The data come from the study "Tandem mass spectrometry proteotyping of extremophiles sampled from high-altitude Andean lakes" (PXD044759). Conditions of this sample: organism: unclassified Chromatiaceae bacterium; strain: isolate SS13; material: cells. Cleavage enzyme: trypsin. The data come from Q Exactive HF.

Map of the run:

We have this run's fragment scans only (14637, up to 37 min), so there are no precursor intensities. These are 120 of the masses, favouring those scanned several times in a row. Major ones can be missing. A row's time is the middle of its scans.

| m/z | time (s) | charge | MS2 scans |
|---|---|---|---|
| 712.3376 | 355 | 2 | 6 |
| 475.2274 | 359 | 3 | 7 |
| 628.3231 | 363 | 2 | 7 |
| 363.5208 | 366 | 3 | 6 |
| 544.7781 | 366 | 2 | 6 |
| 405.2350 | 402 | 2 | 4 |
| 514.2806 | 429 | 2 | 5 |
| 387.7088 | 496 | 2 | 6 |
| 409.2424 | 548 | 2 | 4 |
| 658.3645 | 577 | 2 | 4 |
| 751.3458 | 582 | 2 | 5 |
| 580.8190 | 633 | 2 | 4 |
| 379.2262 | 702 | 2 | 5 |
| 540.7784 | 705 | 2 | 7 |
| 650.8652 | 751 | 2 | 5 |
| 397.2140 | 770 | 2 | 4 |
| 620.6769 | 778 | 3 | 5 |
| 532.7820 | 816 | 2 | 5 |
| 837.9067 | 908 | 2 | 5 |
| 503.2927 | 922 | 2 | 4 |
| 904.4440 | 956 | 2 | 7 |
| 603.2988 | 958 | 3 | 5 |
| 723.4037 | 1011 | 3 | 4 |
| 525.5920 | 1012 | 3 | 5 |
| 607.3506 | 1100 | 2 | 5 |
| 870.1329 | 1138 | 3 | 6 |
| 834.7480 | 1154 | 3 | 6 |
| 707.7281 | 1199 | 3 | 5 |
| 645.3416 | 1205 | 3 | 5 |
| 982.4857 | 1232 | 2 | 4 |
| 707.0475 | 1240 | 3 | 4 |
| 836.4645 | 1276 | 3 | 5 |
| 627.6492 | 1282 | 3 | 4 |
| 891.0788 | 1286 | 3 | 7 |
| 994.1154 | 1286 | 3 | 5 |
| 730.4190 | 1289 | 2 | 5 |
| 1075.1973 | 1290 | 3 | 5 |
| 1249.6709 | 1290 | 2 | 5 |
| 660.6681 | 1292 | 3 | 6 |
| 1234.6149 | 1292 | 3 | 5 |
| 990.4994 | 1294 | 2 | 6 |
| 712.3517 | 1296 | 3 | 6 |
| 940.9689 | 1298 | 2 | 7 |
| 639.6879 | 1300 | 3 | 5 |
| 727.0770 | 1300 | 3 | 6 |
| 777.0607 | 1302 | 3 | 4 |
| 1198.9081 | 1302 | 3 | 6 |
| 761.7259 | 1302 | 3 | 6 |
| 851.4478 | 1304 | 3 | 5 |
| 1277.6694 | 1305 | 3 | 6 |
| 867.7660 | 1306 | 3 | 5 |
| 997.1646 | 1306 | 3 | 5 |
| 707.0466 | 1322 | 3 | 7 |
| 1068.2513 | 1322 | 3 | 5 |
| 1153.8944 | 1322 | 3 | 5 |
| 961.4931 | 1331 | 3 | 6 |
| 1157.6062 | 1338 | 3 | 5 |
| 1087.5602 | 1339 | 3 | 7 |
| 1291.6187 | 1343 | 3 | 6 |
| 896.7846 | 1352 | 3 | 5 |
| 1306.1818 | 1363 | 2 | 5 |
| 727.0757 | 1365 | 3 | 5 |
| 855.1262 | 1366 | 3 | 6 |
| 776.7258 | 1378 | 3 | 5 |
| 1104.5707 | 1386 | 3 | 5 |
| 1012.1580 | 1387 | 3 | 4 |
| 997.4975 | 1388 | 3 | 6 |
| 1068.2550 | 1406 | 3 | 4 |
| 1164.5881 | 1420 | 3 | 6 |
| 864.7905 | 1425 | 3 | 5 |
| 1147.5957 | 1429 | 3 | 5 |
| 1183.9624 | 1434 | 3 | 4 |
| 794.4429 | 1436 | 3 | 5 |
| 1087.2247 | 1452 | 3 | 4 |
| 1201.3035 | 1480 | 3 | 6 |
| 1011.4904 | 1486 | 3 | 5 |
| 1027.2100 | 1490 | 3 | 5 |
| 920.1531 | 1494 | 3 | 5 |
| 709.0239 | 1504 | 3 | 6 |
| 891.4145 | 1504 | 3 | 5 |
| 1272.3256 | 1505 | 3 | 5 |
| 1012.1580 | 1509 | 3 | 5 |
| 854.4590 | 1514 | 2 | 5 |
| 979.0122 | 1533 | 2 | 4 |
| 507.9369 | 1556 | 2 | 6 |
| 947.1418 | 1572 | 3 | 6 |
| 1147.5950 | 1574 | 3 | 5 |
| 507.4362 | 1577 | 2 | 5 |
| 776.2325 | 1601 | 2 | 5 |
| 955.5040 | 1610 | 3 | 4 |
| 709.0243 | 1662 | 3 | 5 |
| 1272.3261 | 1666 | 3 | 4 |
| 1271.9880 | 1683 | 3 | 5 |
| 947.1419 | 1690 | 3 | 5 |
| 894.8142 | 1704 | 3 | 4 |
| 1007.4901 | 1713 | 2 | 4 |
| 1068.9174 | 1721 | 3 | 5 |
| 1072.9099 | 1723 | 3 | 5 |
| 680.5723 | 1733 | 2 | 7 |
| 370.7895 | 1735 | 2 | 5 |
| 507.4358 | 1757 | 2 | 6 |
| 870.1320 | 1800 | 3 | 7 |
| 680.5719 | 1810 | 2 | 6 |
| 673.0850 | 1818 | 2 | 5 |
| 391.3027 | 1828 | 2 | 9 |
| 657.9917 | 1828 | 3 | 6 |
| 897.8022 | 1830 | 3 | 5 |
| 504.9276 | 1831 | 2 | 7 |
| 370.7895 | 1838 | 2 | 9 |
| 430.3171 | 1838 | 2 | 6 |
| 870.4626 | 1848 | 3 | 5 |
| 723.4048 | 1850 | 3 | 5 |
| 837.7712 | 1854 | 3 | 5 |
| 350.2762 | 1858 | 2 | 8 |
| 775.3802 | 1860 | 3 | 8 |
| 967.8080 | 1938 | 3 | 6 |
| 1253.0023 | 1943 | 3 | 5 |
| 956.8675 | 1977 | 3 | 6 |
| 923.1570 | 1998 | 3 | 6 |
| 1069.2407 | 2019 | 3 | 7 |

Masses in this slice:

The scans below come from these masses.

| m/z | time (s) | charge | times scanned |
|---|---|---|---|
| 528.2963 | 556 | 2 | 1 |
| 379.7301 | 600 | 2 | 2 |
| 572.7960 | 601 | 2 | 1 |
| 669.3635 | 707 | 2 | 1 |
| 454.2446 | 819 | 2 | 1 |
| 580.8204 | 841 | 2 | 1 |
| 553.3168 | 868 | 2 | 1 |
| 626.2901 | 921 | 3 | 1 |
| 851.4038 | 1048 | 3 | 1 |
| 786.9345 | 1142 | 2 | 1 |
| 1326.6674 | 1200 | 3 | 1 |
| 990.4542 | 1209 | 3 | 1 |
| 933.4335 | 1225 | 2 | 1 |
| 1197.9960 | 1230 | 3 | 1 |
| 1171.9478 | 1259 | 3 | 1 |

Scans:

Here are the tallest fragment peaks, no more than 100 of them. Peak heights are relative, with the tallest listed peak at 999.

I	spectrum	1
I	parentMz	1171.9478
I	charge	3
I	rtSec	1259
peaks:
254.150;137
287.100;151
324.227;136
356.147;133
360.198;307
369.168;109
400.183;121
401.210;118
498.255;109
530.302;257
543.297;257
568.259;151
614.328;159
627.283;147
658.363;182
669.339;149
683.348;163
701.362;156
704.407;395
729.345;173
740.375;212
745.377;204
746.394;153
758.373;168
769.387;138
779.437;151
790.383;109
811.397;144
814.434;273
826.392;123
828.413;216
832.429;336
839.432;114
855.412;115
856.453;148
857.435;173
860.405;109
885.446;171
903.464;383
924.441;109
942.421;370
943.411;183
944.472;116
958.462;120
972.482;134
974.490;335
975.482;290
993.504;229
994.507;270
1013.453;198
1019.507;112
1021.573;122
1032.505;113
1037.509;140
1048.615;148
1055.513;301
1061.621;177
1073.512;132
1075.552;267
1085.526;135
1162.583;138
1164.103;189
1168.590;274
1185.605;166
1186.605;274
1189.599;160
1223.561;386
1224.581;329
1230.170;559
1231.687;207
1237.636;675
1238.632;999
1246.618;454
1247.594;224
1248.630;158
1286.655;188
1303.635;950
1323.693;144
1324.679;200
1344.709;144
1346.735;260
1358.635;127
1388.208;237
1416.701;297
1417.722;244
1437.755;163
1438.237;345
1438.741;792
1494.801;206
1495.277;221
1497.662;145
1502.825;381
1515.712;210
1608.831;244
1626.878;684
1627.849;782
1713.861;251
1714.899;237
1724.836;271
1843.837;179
Fragment matches: nothing assigned
Leading candidate: no reliable match

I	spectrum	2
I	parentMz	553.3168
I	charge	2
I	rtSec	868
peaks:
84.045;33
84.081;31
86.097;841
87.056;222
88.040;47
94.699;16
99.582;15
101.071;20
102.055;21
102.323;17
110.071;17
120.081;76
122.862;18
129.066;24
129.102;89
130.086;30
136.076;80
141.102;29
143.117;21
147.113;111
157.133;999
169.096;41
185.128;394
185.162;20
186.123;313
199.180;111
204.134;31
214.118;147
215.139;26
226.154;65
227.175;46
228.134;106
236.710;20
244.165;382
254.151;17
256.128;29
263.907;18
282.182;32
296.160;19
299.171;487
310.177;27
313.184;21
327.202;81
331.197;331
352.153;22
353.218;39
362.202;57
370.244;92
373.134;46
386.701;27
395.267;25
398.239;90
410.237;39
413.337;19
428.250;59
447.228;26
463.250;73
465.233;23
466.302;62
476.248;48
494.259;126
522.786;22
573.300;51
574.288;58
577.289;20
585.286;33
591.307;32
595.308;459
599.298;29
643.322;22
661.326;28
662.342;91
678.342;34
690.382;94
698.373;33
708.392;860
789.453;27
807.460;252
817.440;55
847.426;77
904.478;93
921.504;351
Fragment matches: [(147.113, "y1"), (244.165, "y2"), (331.197, "y3"), (494.259, "y4"), (595.308, "y5"), (708.392, "y6"), (807.460, "y7"), (921.504, "y8"), (185.128, "b2"), (299.171, "b3"), (398.239, "b4"), (129.102, "y1-H2O"), (130.086, "y1-NH3"), (226.154, "y2-H2O"), (313.184, "y3-H2O"), (476.248, "y4-H2O"), (690.382, "y6-H2O"), (789.453, "y7-H2O"), (904.478, "y8-NH3"), (157.133, "a2"), (370.244, "a4"), (186.123, "int NV-CO"), (214.118, "int NV"), (215.139, "int LT"), (228.134, "int LN"), (327.202, "int LNV"), (352.153, "int TYS"), (428.250, "int NVLT"), (465.233, "int LTYS"), (84.081, "imm K-NH3"), (86.097, "imm L/I"), (87.056, "imm N"), (136.076, "imm Y")]
Leading candidate: ALNVLTYSPK (99%)

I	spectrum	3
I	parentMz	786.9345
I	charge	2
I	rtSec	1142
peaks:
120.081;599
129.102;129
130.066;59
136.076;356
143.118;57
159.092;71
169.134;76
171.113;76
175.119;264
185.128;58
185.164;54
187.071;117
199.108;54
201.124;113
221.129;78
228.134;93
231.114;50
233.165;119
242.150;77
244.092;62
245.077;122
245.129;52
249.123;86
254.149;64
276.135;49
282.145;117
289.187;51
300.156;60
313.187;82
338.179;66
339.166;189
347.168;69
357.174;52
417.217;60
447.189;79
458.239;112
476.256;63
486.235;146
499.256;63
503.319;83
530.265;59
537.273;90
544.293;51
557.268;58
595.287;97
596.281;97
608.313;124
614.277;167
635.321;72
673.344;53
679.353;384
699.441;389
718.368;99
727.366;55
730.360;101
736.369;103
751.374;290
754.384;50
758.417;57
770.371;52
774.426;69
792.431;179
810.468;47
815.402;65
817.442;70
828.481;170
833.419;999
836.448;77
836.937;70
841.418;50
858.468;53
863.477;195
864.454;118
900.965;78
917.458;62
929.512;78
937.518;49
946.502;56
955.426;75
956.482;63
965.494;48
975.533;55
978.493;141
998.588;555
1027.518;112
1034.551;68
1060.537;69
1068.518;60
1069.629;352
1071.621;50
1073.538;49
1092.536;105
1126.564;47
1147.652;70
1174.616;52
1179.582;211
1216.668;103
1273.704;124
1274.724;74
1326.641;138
Fragment matches: [(289.187, "y3"), (503.319, "y5"), (699.441, "y7"), (828.481, "y8"), (998.588, "y10"), (1069.629, "y11"), (1273.704, "y13"), (187.071, "b2"), (300.156, "b3"), (357.174, "b4"), (129.102, "y1-H2O"), (201.124, "y2-NH3"), (810.468, "y8-H2O"), (282.145, "b3-H2O"), (339.166, "b4-H2O"), (486.235, "b5-H2O"), (557.268, "b6-H2O"), (228.134, "int GLG"), (242.150, "int AGL"), (276.135, "int GFA"), (120.081, "imm F")]
Leading candidate: EGLGFAGLEPVTLAAK (99%)

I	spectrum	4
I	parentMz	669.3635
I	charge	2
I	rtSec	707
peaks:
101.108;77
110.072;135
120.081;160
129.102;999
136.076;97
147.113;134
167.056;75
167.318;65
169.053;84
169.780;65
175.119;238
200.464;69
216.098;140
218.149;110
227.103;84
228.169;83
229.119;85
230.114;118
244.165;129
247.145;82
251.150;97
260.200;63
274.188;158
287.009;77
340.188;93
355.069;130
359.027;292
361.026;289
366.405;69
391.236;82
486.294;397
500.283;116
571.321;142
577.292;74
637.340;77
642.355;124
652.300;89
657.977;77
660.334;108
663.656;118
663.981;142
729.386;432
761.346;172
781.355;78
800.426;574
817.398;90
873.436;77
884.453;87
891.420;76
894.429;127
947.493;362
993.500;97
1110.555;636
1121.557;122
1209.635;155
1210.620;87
Fragment matches: [(175.119, "y1"), (274.188, "y2"), (500.283, "y4"), (571.321, "y5"), (642.355, "y6"), (729.386, "y7"), (800.426, "y8"), (947.493, "y9"), (1110.555, "y10"), (1209.635, "y11"), (228.169, "b2"), (391.236, "b3"), (101.108, "a1"), (230.114, "int ASA"), (120.081, "imm F"), (136.076, "imm Y")]
Leading candidate: KVYFASAAPEVR (99%)

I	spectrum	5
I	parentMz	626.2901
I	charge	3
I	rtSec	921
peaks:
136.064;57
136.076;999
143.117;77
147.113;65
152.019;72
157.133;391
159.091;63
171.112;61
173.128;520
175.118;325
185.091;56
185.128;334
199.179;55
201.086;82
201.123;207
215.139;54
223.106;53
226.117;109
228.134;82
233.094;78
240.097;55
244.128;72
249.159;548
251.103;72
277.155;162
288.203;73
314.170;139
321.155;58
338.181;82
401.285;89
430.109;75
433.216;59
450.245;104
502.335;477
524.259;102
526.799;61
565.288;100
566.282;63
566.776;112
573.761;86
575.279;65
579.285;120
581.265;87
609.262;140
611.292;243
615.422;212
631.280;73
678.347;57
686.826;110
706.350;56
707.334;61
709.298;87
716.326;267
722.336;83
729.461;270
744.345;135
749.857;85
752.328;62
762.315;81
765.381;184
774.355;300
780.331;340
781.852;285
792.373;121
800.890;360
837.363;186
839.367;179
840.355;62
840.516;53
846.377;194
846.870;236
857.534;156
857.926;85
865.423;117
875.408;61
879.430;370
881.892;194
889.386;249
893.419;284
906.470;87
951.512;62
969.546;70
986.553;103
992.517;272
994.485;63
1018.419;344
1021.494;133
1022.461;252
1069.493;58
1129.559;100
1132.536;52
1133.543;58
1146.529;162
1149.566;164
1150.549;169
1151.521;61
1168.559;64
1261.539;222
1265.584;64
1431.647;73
Fragment matches: [(175.118, "y1"), (338.181, "y2"), (524.259, "y3"), (611.292, "y4"), (774.355, "y5"), (889.386, "y6"), (1018.419, "y7"), (1146.529, "y8"), (573.761, "y8²⁺"), (1261.539, "y9"), (631.280, "y9²⁺"), (1431.647, "y11"), (716.326, "y11²⁺"), (781.852, "y12²⁺"), (846.377, "y13²⁺"), (881.892, "y14²⁺"), (185.128, "b2"), (314.170, "b3"), (1265.584, "b11"), (321.155, "y2-NH3"), (707.334, "y11-H2O²⁺"), (837.363, "y13-H2O²⁺"), (157.133, "a2"), (136.076, "imm Y"), (159.091, "imm W")]
Leading candidate: LAEMGLDKEDYSWYR selected as M+1 (99%)

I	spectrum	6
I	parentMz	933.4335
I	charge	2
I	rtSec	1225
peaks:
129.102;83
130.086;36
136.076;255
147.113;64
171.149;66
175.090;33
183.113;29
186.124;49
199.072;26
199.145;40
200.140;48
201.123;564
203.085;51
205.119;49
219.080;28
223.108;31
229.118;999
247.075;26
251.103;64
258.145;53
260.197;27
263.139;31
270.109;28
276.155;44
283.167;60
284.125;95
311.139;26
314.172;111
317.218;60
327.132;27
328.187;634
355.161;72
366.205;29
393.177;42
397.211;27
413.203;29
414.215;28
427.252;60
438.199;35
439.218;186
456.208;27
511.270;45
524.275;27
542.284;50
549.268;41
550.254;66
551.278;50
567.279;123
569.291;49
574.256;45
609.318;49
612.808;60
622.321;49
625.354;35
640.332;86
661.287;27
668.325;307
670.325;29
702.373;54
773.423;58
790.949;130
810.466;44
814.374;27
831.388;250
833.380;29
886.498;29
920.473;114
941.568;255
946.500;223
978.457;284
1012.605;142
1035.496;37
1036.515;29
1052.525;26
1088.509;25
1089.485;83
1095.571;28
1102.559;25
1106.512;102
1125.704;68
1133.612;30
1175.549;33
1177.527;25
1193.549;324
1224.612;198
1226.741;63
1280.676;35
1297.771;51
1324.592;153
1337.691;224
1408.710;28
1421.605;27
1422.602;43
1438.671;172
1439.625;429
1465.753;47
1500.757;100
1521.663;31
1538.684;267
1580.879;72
Fragment matches: [(147.113, "y1"), (276.155, "y2"), (439.218, "y3"), (567.279, "y4"), (668.325, "y5"), (831.388, "y6"), (978.457, "y7"), (1106.512, "y8"), (1193.549, "y9"), (1324.592, "y10"), (1439.625, "y11"), (1538.684, "y12"), (229.118, "b2"), (328.187, "b3"), (427.252, "b4"), (542.284, "b5"), (129.102, "y1-H2O"), (130.086, "y1-NH3"), (258.145, "y2-H2O"), (549.268, "y4-H2O"), (550.254, "y4-NH3"), (1088.509, "y8-H2O"), (1089.485, "y8-NH3"), (1175.549, "y9-H2O"), (1421.605, "y11-H2O"), (1422.602, "y11-NH3"), (1521.663, "y12-NH3"), (524.275, "b5-H2O"), (201.123, "a2"), (171.149, "int VV-CO"), (199.145, "int VV"), (219.080, "int MS"), (247.075, "int DM"), (311.139, "int FY"), (314.172, "int VVD"), (393.177, "int YTQ"), (136.076, "imm Y")]
Leading candidate: DLVVDMSQFYTQYEK (99%)

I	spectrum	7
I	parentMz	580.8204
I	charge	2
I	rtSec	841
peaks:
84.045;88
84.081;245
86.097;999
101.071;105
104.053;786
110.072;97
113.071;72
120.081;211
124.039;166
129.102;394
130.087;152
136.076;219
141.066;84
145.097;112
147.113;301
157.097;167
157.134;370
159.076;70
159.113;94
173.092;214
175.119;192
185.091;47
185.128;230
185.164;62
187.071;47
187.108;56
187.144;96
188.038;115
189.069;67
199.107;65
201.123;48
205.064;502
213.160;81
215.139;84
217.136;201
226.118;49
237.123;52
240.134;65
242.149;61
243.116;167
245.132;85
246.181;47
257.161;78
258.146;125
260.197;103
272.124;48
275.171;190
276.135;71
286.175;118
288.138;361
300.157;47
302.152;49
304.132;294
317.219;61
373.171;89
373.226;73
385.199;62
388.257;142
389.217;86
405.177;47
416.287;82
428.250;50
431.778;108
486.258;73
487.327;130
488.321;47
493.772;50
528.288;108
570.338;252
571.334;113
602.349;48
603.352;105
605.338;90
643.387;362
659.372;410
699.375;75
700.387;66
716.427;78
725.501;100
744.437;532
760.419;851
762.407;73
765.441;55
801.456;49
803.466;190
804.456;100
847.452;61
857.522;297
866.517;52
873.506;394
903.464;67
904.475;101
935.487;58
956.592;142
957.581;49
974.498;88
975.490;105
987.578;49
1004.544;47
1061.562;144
Fragment matches: [(147.113, "y1"), (275.171, "y2"), (388.257, "y3"), (487.327, "y4"), (602.349, "y5"), (659.372, "y6"), (760.419, "y7"), (873.506, "y8"), (1004.544, "y9"), (1061.562, "y10"), (157.097, "b2"), (288.138, "b3"), (130.087, "y1-NH3"), (257.161, "y2-H2O"), (258.146, "y2-NH3"), (428.250, "y8-H2O²⁺"), (493.772, "y9-H2O²⁺"), (129.102, "a2"), (272.124, "int GDV"), (302.152, "int GML"), (373.171, "int TGDV"), (84.045, "imm Q-NH3"), (84.081, "imm K-NH3"), (86.097, "imm L/I"), (101.071, "imm Q"), (104.053, "imm M")]
Leading candidate: VGMLTGDVIQK (99%)

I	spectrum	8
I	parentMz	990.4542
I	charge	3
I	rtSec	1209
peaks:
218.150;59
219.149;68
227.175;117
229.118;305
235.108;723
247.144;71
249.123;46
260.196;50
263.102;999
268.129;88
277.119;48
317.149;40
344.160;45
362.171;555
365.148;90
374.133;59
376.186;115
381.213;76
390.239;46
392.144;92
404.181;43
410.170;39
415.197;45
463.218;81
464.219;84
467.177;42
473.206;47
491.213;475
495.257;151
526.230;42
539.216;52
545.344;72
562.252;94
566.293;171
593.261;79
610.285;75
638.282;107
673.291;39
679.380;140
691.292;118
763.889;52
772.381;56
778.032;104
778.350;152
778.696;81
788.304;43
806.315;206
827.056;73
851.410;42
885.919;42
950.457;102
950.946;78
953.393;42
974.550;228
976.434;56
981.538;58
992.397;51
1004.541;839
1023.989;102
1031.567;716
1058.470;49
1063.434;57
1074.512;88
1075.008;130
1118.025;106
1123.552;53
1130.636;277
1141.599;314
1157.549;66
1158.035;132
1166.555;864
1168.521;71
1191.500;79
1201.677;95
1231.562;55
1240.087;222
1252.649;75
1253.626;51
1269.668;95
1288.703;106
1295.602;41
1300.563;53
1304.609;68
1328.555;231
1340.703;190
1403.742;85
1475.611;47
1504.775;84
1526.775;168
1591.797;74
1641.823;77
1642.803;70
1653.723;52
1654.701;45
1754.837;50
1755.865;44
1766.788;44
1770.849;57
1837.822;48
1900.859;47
Fragment matches: [(218.150, "y2"), (381.213, "y3"), (495.257, "y4"), (566.293, "y5"), (679.380, "y6"), (1004.541, "y9"), (1141.599, "y10"), (1269.668, "y11"), (1340.703, "y12"), (1526.775, "y13"), (763.889, "y13²⁺"), (1641.823, "y14"), (1770.849, "y15"), (885.919, "y15²⁺"), (950.457, "y16²⁺"), (1023.989, "y17²⁺"), (1074.512, "y18²⁺"), (1118.025, "y19²⁺"), (1166.555, "y20²⁺"), (1240.087, "y21²⁺"), (1304.609, "y22²⁺"), (263.102, "b2"), (362.171, "b3"), (491.213, "b4"), (638.282, "b5"), (1328.555, "b11"), (1252.649, "y11-NH3"), (1157.549, "y20-H2O²⁺"), (1158.035, "y20-NH3²⁺"), (1231.562, "y21-NH3²⁺"), (1295.602, "y22-H2O²⁺"), (344.160, "b3-H2O"), (473.206, "b4-H2O"), (235.108, "a2"), (463.218, "a4"), (610.285, "a5"), (219.149, "int FV-CO"), (229.118, "int VE"), (247.144, "int FV"), (249.123, "int TF"), (277.119, "int EF"), (376.186, "int FVE"), (562.252, "int PSTFE"), (691.292, "int PSTFEE"), (1075.008, "y18²⁺ 13C")]
Leading candidate: DFVEFPSTFEEDWAQHPEVLANYAK (90%)

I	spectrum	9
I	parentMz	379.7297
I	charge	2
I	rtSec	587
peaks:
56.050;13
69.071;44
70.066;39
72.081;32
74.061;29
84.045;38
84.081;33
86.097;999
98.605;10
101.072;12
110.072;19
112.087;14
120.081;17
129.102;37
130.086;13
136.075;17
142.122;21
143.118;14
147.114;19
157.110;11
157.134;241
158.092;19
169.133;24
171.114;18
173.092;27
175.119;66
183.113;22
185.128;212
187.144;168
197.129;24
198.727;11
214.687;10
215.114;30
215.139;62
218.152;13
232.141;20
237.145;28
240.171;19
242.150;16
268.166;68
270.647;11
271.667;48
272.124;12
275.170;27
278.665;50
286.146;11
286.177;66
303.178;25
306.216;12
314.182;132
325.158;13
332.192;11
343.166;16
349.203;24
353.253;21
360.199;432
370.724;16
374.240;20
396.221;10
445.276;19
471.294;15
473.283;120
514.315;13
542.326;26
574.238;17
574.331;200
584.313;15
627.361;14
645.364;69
Fragment matches: [(175.119, "y1"), (232.141, "y2"), (303.178, "y3"), (360.199, "y4"), (473.283, "y5"), (237.145, "y5²⁺"), (574.331, "y6"), (645.364, "y7"), (185.128, "b2"), (286.177, "b3"), (157.110, "y1-H2O"), (158.092, "y1-NH3"), (215.114, "y2-NH3"), (278.665, "y6-H2O²⁺"), (627.361, "y7-H2O"), (314.182, "y7-H2O²⁺"), (268.166, "b3-H2O"), (157.134, "a2"), (370.724, "precursor-H2O²⁺"), (143.118, "int LG-CO"), (171.114, "int LG"), (173.092, "int AT"), (187.144, "int TL-CO"), (197.129, "int TL-H2O"), (215.139, "int TL"), (242.150, "int LGA"), (74.061, "imm T"), (86.097, "imm L/I"), (112.087, "imm R-NH3")]
Leading candidate: IATLGAGR (98%)

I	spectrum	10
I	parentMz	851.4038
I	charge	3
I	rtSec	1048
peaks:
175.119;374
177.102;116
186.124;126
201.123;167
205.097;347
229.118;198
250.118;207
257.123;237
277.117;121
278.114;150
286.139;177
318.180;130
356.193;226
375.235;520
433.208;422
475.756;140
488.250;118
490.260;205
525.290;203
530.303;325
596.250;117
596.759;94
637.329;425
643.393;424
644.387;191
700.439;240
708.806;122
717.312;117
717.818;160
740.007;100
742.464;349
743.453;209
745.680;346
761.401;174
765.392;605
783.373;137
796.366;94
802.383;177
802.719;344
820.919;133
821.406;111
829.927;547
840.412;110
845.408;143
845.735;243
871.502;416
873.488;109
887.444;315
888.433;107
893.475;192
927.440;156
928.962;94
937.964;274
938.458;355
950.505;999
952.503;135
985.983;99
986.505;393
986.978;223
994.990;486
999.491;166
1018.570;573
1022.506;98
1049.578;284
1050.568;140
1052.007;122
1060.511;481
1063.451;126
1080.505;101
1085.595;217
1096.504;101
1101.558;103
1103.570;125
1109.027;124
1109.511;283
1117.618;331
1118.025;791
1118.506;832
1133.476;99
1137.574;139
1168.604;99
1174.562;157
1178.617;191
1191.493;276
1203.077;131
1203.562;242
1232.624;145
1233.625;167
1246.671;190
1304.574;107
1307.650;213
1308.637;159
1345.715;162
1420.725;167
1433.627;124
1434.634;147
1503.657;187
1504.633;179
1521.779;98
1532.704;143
Fragment matches: [(175.119, "y1"), (375.235, "y3"), (490.260, "y4"), (637.329, "y5"), (765.392, "y6"), (893.475, "y7"), (950.505, "y8"), (475.756, "y8²⁺"), (1049.578, "y9"), (525.290, "y9²⁺"), (1178.617, "y10"), (1307.650, "y11"), (1420.725, "y12"), (1521.779, "y13"), (761.401, "y13²⁺"), (829.927, "y14²⁺"), (887.444, "y15²⁺"), (937.964, "y16²⁺"), (994.990, "y17²⁺"), (1060.511, "y18²⁺"), (1118.025, "y19²⁺"), (745.680, "y19³⁺"), (1174.562, "y20²⁺"), (783.373, "y20³⁺"), (1203.077, "y21²⁺"), (802.383, "y21³⁺"), (205.097, "b2"), (318.180, "b3"), (433.208, "b4"), (1503.657, "b13"), (820.919, "y14-H2O²⁺"), (821.406, "y14-NH3²⁺"), (928.962, "y16-H2O²⁺"), (985.983, "y17-H2O²⁺"), (1052.007, "y18-NH3²⁺"), (1109.027, "y19-H2O²⁺"), (1109.511, "y19-NH3²⁺"), (1080.505, "b19-H2O²⁺"), (177.102, "a2"), (845.408, "precursor-H2O³⁺"), (845.735, "precursor-NH3³⁺"), (186.124, "int GK"), (201.123, "int VT"), (229.118, "int ID"), (286.139, "int GID"), (802.719, "y21³⁺ 13C"), (938.458, "y16²⁺ 13C")]
Leading candidate: FGIDMNTDHTLEEVGKQFDVTR (99%)

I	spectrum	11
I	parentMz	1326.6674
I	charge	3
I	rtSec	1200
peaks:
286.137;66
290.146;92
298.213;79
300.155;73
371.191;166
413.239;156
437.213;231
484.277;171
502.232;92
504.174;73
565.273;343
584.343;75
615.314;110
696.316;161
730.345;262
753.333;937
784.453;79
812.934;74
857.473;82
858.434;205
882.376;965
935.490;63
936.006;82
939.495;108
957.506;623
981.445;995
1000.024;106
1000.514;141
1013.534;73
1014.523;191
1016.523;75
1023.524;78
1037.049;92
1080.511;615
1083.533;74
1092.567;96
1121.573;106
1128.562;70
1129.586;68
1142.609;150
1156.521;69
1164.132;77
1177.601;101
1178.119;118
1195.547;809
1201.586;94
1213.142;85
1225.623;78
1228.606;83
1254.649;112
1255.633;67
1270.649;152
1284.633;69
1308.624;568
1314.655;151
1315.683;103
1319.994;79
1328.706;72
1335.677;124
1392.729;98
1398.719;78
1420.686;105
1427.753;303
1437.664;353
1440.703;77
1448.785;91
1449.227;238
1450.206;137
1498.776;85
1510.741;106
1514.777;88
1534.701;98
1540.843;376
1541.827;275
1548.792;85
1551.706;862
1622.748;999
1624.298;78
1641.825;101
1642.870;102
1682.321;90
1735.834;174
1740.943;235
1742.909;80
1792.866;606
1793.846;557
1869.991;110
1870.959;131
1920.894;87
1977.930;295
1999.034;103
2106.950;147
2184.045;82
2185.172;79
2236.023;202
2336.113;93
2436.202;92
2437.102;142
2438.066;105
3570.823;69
Fragment matches: [(290.146, "y2"), (437.213, "y3"), (565.273, "y4"), (696.316, "y5"), (753.333, "y6"), (882.376, "y7"), (981.445, "y8"), (1080.511, "y9"), (1195.547, "y10"), (1308.624, "y11"), (1437.664, "y12"), (1551.706, "y13"), (1622.748, "y14"), (1735.834, "y15"), (1792.866, "y16"), (1920.894, "y17"), (1977.930, "y18"), (2106.950, "y19"), (2236.023, "y20"), (298.213, "b3"), (413.239, "b4"), (484.277, "b5"), (615.314, "b6"), (730.345, "b7"), (858.434, "b8"), (957.506, "b9"), (1014.523, "b10"), (1142.609, "b11"), (1328.706, "b13"), (1427.753, "b14"), (1540.843, "b15"), (1740.943, "b17"), (1869.991, "b18"), (935.490, "b18²⁺"), (1999.034, "b19"), (1000.024, "b19²⁺"), (1092.567, "b21²⁺"), (1177.601, "b23²⁺"), (1213.142, "b24²⁺"), (1534.701, "y13-NH3"), (939.495, "b9-H2O"), (1254.649, "b12-NH3"), (812.934, "b16-NH3²⁺"), (1319.994, "precursor-H2O³⁺"), (286.137, "int EGV"), (300.155, "int IAD"), (371.191, "int IADA")]
Leading candidate: IIADAMDKVGKEGVITVEEGQGLANELDVVEGMQFDR selected as M+2 (95%)

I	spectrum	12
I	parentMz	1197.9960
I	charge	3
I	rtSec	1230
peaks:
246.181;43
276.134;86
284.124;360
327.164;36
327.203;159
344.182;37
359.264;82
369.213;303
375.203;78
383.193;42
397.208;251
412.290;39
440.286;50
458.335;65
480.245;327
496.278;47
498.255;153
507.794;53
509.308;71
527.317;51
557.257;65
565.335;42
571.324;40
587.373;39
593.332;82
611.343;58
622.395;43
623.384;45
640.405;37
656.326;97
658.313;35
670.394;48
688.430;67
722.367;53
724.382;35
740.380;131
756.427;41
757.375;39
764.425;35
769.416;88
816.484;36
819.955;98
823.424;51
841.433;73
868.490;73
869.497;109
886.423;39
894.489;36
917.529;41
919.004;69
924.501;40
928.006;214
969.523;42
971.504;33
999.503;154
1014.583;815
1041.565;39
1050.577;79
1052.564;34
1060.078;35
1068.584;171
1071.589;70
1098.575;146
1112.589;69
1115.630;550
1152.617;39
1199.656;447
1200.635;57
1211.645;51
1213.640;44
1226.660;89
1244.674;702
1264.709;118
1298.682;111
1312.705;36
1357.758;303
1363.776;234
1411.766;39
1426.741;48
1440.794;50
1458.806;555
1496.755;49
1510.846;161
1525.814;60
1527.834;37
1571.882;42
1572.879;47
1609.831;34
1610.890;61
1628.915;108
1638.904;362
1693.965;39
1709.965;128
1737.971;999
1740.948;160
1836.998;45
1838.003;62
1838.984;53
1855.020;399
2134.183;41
Fragment matches: [(246.181, "y2"), (1041.565, "y19²⁺"), (327.203, "b3"), (440.286, "b4"), (527.317, "b5"), (640.405, "b6"), (1068.584, "b10"), (1264.709, "b12"), (1363.776, "b13"), (1510.846, "b14"), (1213.640, "y11-NH3"), (1737.971, "y32-H2O²⁺"), (509.308, "b5-H2O"), (622.395, "b6-H2O"), (623.384, "b6-NH3"), (1050.577, "b10-H2O"), (412.290, "a4")]
Leading candidate: VLNLSLGFSHPVVFEIPQGITIETPTQTEVVVK (65%)

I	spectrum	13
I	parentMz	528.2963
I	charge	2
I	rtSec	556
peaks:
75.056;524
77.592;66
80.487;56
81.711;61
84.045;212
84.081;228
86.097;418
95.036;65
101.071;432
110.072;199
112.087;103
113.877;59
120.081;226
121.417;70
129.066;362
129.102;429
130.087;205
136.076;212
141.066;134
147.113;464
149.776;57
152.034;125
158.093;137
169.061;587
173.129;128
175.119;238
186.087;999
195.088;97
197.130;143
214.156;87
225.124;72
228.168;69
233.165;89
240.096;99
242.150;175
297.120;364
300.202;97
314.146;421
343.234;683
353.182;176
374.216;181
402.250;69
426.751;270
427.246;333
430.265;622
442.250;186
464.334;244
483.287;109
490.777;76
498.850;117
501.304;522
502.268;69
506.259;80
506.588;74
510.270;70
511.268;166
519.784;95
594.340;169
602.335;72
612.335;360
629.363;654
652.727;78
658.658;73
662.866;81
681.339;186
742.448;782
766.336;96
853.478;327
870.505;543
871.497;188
Fragment matches: [(147.113, "y1"), (501.304, "y5"), (629.363, "y6"), (742.448, "y7"), (870.505, "y8"), (186.087, "b2"), (314.146, "b3"), (129.102, "y1-H2O"), (130.087, "y1-NH3"), (242.150, "y5-H2O²⁺"), (612.335, "y6-NH3"), (853.478, "y8-NH3"), (426.751, "y8-H2O²⁺"), (427.246, "y8-NH3²⁺"), (490.777, "y9-H2O²⁺"), (169.061, "b2-NH3"), (297.120, "b3-NH3"), (158.093, "a2"), (519.784, "precursor-NH3²⁺"), (84.045, "imm Q-NH3"), (84.081, "imm K-NH3"), (86.097, "imm L/I"), (101.071, "imm Q")]
Leading candidate: GQQLQPSAVK (90%)

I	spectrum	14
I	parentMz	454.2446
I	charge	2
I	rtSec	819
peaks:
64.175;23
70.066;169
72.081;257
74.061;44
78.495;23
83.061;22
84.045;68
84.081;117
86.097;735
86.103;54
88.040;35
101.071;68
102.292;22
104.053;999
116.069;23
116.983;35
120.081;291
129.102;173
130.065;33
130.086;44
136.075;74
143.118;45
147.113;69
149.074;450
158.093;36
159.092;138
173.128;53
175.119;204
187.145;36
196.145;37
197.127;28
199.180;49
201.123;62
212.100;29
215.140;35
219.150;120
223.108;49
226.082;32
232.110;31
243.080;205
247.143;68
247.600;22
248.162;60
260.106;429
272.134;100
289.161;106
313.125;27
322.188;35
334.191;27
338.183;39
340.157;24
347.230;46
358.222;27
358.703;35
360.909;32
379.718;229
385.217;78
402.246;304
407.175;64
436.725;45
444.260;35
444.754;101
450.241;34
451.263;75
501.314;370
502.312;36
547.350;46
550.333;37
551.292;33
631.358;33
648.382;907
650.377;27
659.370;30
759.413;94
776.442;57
Fragment matches: [(175.119, "y1"), (289.161, "y2"), (402.246, "y3"), (501.314, "y4"), (648.382, "y5"), (776.442, "y6"), (260.106, "b2"), (407.175, "b3"), (158.093, "y1-NH3"), (272.134, "y2-NH3"), (385.217, "y3-NH3"), (631.358, "y5-NH3"), (759.413, "y6-NH3"), (243.080, "b2-NH3"), (232.110, "a2"), (219.150, "int FV-CO"), (247.143, "int FV"), (72.081, "imm V"), (84.045, "imm Q-NH3"), (86.097, "imm L/I"), (101.071, "imm Q"), (104.053, "imm M"), (120.081, "imm F")]
Leading candidate: MQFVINR (99%)

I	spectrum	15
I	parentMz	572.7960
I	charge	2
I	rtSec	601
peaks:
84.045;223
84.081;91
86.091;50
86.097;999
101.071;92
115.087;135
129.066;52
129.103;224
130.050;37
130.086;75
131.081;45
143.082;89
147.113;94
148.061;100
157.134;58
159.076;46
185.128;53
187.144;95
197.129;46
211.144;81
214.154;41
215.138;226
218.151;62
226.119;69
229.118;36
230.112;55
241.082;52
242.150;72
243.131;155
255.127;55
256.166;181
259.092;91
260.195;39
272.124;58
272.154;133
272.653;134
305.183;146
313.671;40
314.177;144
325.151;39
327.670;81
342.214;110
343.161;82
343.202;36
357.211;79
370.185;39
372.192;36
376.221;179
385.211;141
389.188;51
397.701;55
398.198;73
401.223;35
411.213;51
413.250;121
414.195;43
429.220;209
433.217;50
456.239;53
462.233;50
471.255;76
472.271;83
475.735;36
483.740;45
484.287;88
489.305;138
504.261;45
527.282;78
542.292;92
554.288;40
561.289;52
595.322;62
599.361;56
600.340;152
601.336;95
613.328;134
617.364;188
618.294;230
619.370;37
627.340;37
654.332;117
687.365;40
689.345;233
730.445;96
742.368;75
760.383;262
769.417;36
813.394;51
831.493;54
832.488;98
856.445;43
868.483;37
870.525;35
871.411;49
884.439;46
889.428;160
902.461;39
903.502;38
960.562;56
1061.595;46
Fragment matches: [(148.061, "y1"), (504.261, "y4"), (561.289, "y5"), (689.345, "y7"), (760.383, "y8"), (889.428, "y9"), (143.082, "b2"), (256.166, "b3"), (385.211, "b4"), (456.239, "b5"), (527.282, "b6"), (769.417, "b9"), (868.483, "b10"), (130.050, "y1-H2O"), (259.092, "y2-H2O"), (742.368, "y8-H2O"), (871.411, "y9-H2O"), (115.087, "a2"), (357.211, "a4"), (272.124, "int EAA"), (342.214, "int GGKV"), (84.045, "imm E-H2O"), (84.081, "imm K-NH3"), (86.097, "imm L/I")]
Leading candidate: AAIEAAGGKVEE (99%)
Probably co-isolated: TGRNPQTGATIQIASAK (3+, m/z 571.98): y1 147.113, b2 159.076, y2 218.151, y3 305.183, y4 376.221, b4 429.220, y5 489.305, y6 617.364, b6 654.332, y7 730.445, y8 831.493

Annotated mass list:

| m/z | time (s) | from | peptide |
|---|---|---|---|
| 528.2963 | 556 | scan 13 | GQQLQPSAVK |
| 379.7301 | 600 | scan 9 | IATLGAGR |
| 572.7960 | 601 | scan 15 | AAIEAAGGKVEE |
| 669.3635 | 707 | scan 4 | KVYFASAAPEVR |
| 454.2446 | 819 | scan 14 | MQFVINR |
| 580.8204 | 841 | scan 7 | VGMLTGDVIQK |
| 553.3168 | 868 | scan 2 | ALNVLTYSPK |
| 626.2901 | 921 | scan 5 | LAEMGLDKEDYSWYR selected as M+1 |
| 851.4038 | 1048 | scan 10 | FGIDMNTDHTLEEVGKQFDVTR |
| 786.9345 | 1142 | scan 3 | EGLGFAGLEPVTLAAK |
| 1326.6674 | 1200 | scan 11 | IIADAMDKVGKEGVITVEEGQGLANELDVVEGMQFDR selected as M+2 |
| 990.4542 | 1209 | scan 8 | DFVEFPSTFEEDWAQHPEVLANYAK |
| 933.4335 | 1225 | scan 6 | DLVVDMSQFYTQYEK |
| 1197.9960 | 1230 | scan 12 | VLNLSLGFSHPVVFEIPQGITIETPTQTEVVVK (uncertain) |
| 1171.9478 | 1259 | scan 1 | no label |